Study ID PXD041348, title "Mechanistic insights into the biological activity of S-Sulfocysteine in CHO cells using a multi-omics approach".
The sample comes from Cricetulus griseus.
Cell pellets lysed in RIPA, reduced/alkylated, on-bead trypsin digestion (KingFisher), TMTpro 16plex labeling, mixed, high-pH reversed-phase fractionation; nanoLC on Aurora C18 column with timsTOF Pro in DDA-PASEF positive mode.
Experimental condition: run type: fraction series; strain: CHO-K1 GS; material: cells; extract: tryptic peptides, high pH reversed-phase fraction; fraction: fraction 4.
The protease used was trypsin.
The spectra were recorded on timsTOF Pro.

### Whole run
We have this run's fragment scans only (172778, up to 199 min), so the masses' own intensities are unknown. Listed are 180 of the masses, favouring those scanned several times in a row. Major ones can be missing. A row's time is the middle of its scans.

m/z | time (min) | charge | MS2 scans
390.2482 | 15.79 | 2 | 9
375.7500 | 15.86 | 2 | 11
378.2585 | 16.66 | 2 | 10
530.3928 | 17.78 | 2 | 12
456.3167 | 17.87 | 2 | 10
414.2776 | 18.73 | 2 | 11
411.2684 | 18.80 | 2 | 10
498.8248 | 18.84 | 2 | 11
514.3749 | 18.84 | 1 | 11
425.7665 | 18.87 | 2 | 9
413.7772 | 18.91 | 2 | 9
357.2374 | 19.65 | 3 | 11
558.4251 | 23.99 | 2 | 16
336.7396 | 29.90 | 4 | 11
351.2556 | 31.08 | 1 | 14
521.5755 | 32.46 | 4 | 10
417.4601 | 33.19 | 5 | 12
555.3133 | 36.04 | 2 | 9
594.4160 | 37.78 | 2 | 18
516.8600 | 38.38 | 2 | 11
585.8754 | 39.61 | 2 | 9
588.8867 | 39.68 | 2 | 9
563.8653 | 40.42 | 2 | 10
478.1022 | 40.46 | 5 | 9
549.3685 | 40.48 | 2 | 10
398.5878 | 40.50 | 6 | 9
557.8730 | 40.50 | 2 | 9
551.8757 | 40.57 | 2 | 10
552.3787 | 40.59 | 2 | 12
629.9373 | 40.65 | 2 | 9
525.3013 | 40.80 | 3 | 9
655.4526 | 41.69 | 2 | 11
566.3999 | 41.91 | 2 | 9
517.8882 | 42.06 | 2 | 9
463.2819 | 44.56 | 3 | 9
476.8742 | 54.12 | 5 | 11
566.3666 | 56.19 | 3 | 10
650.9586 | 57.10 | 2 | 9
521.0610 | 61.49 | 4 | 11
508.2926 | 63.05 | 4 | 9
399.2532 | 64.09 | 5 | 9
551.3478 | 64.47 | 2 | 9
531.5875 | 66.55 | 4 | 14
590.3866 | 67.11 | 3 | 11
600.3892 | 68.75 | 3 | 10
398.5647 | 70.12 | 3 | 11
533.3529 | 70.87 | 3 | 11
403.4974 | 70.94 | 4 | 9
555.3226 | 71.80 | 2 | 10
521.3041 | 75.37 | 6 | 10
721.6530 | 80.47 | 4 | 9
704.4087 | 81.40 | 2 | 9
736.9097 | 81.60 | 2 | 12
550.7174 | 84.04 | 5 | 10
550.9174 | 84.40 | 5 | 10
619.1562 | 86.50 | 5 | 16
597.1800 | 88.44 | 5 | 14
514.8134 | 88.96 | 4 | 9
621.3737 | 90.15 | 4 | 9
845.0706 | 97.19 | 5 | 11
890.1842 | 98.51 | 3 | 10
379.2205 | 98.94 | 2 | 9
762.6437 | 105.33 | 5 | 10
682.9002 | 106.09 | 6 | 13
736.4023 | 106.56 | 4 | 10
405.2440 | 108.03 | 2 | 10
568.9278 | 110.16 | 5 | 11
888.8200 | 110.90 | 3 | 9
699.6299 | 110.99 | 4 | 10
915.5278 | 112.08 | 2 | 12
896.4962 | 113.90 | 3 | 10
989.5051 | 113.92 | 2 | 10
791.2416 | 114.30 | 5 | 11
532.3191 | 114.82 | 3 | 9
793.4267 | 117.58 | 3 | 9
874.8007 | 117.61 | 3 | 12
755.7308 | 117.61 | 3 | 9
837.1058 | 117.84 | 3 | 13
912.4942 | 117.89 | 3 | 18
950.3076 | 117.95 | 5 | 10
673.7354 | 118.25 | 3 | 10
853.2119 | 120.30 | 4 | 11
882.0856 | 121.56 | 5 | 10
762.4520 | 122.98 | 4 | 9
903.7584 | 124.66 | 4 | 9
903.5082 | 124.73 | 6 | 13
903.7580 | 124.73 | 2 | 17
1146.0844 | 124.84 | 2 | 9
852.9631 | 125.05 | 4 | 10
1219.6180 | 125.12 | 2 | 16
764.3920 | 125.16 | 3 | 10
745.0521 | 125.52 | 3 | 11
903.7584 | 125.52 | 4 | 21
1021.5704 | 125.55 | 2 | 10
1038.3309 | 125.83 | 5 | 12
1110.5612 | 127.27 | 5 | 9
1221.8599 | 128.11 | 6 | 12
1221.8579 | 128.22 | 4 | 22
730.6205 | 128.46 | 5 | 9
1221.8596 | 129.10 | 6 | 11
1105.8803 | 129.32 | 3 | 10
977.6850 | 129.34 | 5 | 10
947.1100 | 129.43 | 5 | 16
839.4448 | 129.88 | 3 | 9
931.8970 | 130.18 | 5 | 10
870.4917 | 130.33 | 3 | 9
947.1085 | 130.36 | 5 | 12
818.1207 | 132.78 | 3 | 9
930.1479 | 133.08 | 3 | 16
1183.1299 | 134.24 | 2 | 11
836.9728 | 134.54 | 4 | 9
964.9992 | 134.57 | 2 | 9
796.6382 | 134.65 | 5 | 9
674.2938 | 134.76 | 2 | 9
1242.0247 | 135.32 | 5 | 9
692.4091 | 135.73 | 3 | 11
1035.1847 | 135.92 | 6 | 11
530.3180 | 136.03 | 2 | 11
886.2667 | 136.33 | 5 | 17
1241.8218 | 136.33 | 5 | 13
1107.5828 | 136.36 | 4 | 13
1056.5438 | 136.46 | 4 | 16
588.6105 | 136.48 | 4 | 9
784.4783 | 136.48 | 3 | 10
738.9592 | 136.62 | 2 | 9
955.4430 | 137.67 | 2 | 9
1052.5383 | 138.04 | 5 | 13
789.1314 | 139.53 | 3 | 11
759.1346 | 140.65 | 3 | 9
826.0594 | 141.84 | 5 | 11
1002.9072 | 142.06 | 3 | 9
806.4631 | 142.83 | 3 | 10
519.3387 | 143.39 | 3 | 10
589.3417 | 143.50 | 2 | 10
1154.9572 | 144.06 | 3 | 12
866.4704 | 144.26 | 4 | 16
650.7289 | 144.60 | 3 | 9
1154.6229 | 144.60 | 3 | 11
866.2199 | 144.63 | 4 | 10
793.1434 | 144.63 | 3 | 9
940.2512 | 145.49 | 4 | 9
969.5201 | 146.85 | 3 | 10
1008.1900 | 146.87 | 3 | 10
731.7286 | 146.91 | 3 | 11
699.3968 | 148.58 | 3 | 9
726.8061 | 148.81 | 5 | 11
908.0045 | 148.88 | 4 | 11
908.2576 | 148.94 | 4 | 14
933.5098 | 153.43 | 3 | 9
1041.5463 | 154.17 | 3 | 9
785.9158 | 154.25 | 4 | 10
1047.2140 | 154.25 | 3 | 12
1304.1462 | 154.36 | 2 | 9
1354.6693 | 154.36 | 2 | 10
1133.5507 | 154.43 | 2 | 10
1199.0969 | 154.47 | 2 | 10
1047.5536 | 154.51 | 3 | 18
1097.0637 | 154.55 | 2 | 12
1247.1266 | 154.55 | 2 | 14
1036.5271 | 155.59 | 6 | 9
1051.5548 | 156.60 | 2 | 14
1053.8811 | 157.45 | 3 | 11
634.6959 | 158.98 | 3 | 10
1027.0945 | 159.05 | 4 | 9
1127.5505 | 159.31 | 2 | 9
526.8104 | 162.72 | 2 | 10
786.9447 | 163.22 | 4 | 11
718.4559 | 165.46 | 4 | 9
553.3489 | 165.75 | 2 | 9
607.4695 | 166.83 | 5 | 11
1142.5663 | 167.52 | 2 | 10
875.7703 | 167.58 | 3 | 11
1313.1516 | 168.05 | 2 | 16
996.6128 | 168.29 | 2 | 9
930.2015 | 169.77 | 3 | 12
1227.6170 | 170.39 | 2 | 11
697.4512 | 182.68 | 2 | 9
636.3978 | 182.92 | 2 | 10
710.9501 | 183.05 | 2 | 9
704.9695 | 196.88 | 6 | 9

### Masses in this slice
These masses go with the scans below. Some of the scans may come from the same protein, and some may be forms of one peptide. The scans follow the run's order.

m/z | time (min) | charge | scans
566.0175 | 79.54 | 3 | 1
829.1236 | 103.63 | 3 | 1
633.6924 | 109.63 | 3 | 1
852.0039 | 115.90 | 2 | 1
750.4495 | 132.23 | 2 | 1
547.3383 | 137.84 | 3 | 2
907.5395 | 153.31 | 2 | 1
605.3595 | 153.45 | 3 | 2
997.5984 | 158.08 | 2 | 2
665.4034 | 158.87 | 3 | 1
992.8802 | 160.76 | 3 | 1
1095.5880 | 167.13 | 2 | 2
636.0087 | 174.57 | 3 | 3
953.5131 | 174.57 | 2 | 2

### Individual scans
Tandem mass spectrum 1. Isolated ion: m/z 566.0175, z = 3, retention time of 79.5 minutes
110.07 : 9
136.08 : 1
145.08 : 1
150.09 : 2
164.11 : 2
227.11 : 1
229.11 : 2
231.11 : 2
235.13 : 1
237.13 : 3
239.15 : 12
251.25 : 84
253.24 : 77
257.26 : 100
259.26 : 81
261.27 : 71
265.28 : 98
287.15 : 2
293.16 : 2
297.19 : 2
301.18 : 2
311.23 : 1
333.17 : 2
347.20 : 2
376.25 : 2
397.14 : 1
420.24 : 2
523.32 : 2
Putative peptide: no peptide assigned

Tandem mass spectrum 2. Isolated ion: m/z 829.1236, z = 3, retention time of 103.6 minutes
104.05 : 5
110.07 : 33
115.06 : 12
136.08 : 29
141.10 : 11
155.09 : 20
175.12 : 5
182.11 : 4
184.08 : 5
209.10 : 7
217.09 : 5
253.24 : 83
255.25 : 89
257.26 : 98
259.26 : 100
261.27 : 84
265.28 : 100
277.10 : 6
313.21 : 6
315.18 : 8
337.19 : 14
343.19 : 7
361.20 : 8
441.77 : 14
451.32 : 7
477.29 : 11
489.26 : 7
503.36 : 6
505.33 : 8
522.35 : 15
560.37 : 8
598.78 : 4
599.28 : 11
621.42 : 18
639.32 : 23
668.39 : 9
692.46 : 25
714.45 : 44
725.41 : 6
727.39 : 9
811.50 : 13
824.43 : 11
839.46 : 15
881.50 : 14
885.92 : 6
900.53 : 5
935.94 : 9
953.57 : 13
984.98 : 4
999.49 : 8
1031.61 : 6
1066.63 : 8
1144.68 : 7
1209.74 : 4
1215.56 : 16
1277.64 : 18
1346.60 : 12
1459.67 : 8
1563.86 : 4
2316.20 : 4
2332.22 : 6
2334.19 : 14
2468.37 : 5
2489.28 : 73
Putative peptide: [TMTpro]-VVGPGPAAIAAPGGGGAGPPAVGGGGGR - 90%
Explained peaks:
mz,ion
175.12,y1
503.36,b2
560.37,b3
639.32,y17++
714.45,b5
727.39,y9
811.50,b6
824.43,y10
953.57,b8
1277.64,y17

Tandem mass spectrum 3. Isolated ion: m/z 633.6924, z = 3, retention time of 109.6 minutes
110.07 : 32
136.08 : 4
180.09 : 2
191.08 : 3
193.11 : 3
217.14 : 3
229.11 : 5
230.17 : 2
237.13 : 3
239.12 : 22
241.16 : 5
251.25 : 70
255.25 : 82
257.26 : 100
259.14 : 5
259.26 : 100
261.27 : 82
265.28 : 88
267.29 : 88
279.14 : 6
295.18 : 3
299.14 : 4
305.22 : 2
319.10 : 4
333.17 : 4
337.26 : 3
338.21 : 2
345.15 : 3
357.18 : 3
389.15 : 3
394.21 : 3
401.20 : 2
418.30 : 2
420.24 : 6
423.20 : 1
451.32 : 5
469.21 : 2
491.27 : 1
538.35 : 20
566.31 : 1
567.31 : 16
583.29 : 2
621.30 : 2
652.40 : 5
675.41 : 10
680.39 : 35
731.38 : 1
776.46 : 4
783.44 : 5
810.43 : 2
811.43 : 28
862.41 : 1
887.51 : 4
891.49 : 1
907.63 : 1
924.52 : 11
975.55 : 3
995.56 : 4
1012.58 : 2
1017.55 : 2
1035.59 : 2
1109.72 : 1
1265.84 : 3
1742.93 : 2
Putative peptide: [TMTpro]-DFLMLAQTHSK[TMTpro] - 99%
Explained peaks:
mz,ion
110.07,H immonium
305.22,intact tag
338.21,y3++
420.24,b1
451.32,y1
538.35,y2
567.31,b2
652.40,a3
675.41,y3
680.39,b3
776.46,y4
783.44,a4
811.43,b4
924.52,b5
975.55,y6
995.56,b6

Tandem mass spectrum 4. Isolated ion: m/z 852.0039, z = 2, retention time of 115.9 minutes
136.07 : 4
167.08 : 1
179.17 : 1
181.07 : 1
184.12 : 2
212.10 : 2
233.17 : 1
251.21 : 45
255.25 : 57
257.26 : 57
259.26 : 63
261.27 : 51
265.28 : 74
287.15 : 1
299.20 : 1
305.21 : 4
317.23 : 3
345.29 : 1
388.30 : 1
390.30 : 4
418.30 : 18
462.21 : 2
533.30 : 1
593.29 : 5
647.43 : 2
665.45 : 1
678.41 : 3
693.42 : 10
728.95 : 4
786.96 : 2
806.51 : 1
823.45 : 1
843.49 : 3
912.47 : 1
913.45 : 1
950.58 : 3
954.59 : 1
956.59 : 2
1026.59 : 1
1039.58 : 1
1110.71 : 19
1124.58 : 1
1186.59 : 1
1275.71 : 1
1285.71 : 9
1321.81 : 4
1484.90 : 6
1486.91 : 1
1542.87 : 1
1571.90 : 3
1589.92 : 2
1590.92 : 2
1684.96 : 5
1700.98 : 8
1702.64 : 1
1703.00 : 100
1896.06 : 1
Putative peptide: [TMTpro]-IPYK[TMTpro]PNYSL - 80%
Explained peaks:
mz,ion
136.07,Y immonium
305.21,intact tag
390.30,a1
418.30,b1
593.29,y5
678.41,b3
843.49,parent-NH3++
1110.71,b4
1285.71,y8
1321.81,b6
1571.90,b8
1703.00,parent

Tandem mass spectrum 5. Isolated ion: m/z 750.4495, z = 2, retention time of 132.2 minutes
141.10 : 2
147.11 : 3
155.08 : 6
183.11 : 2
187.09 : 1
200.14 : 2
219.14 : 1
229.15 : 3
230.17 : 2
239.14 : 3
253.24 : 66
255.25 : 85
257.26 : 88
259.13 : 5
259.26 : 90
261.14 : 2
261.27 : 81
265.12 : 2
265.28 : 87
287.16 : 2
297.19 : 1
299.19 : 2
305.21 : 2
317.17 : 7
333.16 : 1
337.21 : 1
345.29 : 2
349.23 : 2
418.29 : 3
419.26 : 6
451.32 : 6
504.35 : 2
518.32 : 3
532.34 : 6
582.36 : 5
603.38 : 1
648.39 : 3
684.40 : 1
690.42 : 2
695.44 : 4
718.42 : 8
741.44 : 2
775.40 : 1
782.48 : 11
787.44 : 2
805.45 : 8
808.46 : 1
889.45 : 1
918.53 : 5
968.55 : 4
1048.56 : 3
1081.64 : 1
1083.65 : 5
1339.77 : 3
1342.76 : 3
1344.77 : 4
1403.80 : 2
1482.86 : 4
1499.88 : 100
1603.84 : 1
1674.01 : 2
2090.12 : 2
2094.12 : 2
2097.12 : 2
Putative peptide: [TMTpro]-NLWSIMK[TMTpro] - 90%
Explained peaks:
mz,ion
305.21,intact tag
419.26,b1
451.32,y1
504.35,a2
532.34,b2
582.36,y2
690.42,a3
695.44,y3
718.42,b3
741.44,parent-H2O++
782.48,y4
787.44,b4-H2O
805.45,b4
918.53,b5
968.55,y5
1081.64,y6
1499.88,parent

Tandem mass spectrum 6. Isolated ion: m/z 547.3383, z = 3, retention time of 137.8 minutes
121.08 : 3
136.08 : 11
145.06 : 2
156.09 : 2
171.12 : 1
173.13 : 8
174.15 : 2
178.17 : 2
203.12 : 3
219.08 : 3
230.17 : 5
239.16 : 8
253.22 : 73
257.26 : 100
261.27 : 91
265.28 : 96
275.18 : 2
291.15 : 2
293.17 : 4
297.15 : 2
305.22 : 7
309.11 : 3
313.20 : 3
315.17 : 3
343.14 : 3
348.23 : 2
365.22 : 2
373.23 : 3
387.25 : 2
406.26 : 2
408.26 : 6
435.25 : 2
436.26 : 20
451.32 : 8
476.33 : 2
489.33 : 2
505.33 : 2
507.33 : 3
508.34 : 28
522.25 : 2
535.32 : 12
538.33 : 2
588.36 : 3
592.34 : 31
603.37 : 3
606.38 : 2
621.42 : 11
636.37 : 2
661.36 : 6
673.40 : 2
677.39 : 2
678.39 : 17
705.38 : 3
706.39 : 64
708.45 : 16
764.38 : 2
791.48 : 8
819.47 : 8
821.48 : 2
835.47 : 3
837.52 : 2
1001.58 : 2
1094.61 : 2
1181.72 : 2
Putative peptide: [TMTpro]-MVGNLLSLGK[TMTpro] - 99%
Explained peaks:
mz,ion
305.22,intact tag
408.26,a1
436.26,b1
451.32,y1
507.33,a2
508.34,y2
535.32,b2
592.34,b3
621.42,y3
678.39,a4
706.39,b4
708.45,y4
791.48,a5
819.47,b5
1001.58,b7-H2O

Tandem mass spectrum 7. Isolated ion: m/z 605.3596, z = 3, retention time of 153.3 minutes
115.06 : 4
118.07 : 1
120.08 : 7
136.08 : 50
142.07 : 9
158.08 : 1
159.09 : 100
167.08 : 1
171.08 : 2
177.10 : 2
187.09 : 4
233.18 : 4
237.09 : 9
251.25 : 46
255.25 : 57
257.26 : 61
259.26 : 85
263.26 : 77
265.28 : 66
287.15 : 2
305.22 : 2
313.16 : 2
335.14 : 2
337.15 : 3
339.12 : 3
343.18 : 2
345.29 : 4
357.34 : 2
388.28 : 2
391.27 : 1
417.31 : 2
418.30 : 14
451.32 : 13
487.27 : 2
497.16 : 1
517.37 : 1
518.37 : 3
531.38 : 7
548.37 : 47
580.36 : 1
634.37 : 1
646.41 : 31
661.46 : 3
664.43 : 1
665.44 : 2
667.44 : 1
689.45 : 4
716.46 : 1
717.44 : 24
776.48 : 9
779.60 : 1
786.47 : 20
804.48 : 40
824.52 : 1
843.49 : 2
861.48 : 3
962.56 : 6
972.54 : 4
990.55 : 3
Putative peptide: [TMTpro]-LLDASWYLPK[TMTpro] - 99%
Explained peaks:
mz,ion
136.08,Y immonium
159.09,W immonium
305.22,intact tag
418.30,b1
451.32,y1
531.38,b2
548.37,y2
646.41,b3
661.46,y3
689.45,a4
717.44,b4
776.48,a5
786.47,b5-H2O
804.48,b5
824.52,y4
962.56,a6
972.54,b6-H2O
990.55,b6

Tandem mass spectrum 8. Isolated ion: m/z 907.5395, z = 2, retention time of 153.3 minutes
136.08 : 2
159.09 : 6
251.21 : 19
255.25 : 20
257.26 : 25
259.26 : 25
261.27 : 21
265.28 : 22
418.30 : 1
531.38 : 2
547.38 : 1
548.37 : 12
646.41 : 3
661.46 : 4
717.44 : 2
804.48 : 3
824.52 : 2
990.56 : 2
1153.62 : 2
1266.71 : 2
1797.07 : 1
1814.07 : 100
The same neutral mass as scan 7, at another charge and at about the same time. Recurring here: scan 7's b2, b3, b4, b5, b6, y2, y3 and y4.
Putative peptide: [TMTpro]-LLDASWYLPK[TMTpro] - 99%
Explained peaks:
mz,ion
136.08,Y immonium
159.09,W immonium
418.30,b1
531.38,b2
548.37,y2
646.41,b3
661.46,y3
717.44,b4
804.48,b5
824.52,y4
990.56,b6
1153.62,b7
1266.71,b8
1814.07,parent

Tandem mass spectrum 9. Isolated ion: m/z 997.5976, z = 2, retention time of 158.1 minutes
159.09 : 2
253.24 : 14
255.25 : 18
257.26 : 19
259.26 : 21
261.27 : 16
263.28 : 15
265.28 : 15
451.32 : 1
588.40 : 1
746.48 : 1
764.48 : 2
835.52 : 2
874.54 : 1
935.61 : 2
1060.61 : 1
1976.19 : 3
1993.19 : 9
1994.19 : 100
Putative peptide: [TMTpro]-ALVSAQWVAEALK[TMTpro] - 90%
Explained peaks:
mz,ion
159.09,W immonium
451.32,y1
588.40,b3
764.48,y4
835.52,y5
874.54,b6
1060.61,b7
1994.19,parent

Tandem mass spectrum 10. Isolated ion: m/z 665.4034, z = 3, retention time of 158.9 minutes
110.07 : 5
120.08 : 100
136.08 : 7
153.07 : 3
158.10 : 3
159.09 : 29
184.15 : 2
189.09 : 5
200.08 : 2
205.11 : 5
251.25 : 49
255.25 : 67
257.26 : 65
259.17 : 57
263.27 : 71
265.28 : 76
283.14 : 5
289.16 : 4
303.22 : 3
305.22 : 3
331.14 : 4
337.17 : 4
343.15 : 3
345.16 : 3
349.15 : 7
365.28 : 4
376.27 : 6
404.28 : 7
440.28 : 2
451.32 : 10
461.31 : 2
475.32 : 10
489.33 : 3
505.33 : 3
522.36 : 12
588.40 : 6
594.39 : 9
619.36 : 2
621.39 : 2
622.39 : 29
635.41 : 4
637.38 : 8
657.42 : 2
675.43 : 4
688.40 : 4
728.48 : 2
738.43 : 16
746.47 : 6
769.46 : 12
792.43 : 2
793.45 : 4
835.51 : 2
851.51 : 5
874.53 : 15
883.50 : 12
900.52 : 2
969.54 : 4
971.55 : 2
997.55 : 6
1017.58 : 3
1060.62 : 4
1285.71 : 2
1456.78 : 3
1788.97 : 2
The same neutral mass as scan 9, in a different charge state. The peaks in common include scan 9's b3, b6, b7, y1 and y5.
Putative peptide: [TMTpro]-ALVSAQWVAEALK[TMTpro] - 80%; else [TMTpro]-ALVSAQWVAELAK[TMTpro] - 10%
Explained peaks under the best match:
mz,ion
159.09,W immonium
451.32,y1
489.33,b2
588.40,b3
657.42,b4-H2O
675.43,b4
746.47,b5
835.51,y5
874.53,b6
1060.62,b7

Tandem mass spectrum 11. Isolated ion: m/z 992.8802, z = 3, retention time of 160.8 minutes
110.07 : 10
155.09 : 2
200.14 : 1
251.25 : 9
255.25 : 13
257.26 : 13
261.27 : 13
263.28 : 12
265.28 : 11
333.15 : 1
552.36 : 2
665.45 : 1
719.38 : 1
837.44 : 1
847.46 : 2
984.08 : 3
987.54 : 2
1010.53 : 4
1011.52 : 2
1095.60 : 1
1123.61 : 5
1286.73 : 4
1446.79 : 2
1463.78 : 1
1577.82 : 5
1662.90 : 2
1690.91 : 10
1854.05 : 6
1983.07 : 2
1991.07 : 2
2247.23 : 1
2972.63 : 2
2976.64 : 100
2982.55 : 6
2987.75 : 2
Putative peptide: [TMTpro]-DGIEPGHIPGSVNIPFTEFLTK[TMTpro] - 90%
Explained peaks:
mz,ion
110.07,H immonium
552.36,y2
665.45,y3
719.38,b4
837.44,b14-NH3++
1010.53,b7
1123.61,b8
1286.73,y8
1463.78,b12
1577.82,b13
1690.91,b14
1854.05,y14
2976.64,parent

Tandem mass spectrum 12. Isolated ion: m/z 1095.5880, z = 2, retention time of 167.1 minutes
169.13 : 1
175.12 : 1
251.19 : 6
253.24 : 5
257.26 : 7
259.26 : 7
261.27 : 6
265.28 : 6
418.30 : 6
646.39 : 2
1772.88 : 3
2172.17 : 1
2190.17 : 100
Putative peptide: [TMTpro]-IPMPVNFNEPLSMLQR - 60%
Explained peaks:
mz,ion
175.12,y1
418.30,b1
646.39,b3
1772.88,y15
2190.17,parent

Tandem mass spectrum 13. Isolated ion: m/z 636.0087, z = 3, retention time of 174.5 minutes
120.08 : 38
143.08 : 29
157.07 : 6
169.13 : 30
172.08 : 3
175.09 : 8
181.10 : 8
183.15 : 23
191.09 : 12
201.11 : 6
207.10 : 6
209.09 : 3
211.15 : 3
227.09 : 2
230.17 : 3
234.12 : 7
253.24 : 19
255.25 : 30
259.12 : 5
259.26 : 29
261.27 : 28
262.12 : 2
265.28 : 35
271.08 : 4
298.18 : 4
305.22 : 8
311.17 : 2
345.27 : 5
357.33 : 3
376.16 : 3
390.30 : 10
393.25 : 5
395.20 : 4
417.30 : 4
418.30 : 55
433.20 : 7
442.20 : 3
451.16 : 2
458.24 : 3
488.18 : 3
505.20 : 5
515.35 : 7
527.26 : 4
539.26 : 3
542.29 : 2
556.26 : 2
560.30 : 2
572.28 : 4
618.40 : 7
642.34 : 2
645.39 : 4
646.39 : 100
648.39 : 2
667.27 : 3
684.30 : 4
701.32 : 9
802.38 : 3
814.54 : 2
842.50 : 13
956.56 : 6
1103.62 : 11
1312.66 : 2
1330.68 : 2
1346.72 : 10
Putative peptide: [TMTpro]-IPMPVNFNEPLSML - 99%
Explained peaks:
mz,ion
120.08,F immonium
298.18,int PLS
376.16,int NFN
390.30,a1
418.30,b1
458.24,int PVNF
505.20,int NFNE
515.35,b2
539.26,int PMPVN
542.29,y5-H2O
560.30,y5
572.28,int PVNFN
618.40,a3
646.39,b3
701.32,int PVNFNE
842.50,b5
956.56,b6
1103.62,b7
1346.72,b9

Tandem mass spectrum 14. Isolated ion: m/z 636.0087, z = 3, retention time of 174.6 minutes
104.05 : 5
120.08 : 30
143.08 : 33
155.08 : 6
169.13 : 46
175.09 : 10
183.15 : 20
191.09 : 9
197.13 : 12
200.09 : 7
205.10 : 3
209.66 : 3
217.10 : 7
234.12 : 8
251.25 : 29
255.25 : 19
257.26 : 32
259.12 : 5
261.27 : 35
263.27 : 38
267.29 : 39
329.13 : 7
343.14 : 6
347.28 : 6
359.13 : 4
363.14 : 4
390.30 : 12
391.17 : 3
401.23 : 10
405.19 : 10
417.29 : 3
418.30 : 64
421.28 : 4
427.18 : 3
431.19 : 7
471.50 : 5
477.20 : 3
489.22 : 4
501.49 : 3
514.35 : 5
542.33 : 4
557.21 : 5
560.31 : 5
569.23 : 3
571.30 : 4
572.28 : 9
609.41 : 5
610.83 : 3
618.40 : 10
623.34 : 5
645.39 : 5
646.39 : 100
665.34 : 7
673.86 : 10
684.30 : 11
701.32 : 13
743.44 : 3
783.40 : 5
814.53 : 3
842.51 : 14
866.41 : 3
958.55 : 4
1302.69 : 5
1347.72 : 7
Same precursor as scan 13 and at about the same time. Shared peaks include that scan's b1, b3, b5 and y5.
Putative peptide: [TMTpro]-IPMPVNFNEPLSML - 70%
Explained peaks:
mz,ion
104.05,M immonium
120.08,F immonium
390.30,a1
418.30,b1
560.31,y5
572.28,int PVNFN
618.40,a3
646.39,b3
701.32,int PVNFNE
743.44,b4
842.51,b5

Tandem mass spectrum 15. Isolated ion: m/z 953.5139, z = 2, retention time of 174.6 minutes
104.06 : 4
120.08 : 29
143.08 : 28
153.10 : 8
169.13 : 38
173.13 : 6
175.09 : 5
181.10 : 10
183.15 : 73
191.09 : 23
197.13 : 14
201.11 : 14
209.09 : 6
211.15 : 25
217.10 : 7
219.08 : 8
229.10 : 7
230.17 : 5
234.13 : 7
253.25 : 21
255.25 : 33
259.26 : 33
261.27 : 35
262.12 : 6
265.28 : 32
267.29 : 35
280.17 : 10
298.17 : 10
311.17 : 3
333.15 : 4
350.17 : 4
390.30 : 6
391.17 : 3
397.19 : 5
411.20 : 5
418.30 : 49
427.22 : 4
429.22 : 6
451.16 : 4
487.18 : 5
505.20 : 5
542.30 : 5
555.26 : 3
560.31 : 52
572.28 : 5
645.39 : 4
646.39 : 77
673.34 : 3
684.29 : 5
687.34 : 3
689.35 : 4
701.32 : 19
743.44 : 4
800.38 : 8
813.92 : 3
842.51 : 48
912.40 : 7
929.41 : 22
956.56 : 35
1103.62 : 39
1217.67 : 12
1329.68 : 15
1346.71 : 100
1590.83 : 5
The same neutral mass as scan 13, in a different charge state and at about the same time. Shared peaks include that scan's b1, b3, b5, b6, b7, b9 and y5.
Putative peptide: [TMTpro]-IPMPVNFNEPLSML - 99%
Explained peaks:
mz,ion
104.06,M immonium
120.08,F immonium
169.13,int PV-CO
197.13,int PV
262.12,int NF
280.17,int PLS-H2O
298.17,int PLS
311.17,int PVN
350.17,y3
390.30,a1
418.30,b1
427.22,int EPLS
429.22,int PLSM
505.20,int NFNE
542.30,y5-H2O
560.31,y5
572.28,int PVNFN
646.39,b3
689.35,y6
701.32,int PVNFNE
743.44,b4
842.51,b5
956.56,b6
1103.62,b7
1217.67,b8
1329.68,b9-NH3
1346.71,b9

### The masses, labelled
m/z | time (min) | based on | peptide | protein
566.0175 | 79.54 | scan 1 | not assigned | -
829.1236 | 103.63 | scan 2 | [TMTpro]-VVGPGPAAIAAPGGGGAGPPAVGGGGGR | Oxysterol-binding protein (A0A8C2QMY1)
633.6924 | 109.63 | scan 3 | [TMTpro]-DFLMLAQTHSK[TMTpro] | Oxysterol-binding protein (A0A8C2QMY1)
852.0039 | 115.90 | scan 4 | [TMTpro]-IPYK[TMTpro]PNYSL (uncertain) | Oxysterol-binding protein (A0A8C2QMY1), if the peptide is right
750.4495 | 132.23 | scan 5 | [TMTpro]-NLWSIMK[TMTpro] | Oxysterol-binding protein (A0A8C2QMY1)
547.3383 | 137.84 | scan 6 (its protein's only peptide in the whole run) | [TMTpro]-MVGNLLSLGK[TMTpro] | Fbxo21 (rests on one peptide)
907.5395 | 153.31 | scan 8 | [TMTpro]-LLDASWYLPK[TMTpro] | Mpst
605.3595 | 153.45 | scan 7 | [TMTpro]-LLDASWYLPK[TMTpro] | Mpst
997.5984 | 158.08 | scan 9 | [TMTpro]-ALVSAQWVAEALK[TMTpro] | Mpst
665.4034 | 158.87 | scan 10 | [TMTpro]-ALVSAQWVAEALK[TMTpro] (uncertain) | Mpst, if the peptide is right
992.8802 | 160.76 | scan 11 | [TMTpro]-DGIEPGHIPGSVNIPFTEFLTK[TMTpro] | Mpst
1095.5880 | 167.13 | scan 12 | [TMTpro]-IPMPVNFNEPLSMLQR (uncertain) | Oxysterol-binding protein (A0A8C2QMY1), if the peptide is right
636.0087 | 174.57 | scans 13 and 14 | [TMTpro]-IPMPVNFNEPLSML | Oxysterol-binding protein (A0A8C2QMY1)
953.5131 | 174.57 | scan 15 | [TMTpro]-IPMPVNFNEPLSML | Oxysterol-binding protein (A0A8C2QMY1)

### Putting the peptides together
- Scans 2, 3, 5, 13 and 15: 4 peptides of Oxysterol-binding protein (A0A8C2QMY1). These scans cover residues 9-36, 276-286, 416-422 and 432-445 of its 805 residues. Scans 4, 12 and 14 may belong here too.
- Scans 7, 8, 9 and 11: 3 peptides of Sulfurtransferase (Mpst, A0A9J7FGE5). These scans cover residues 55-67, 77-86 and 244-265 of its 343 residues. Scan 10 may belong here too.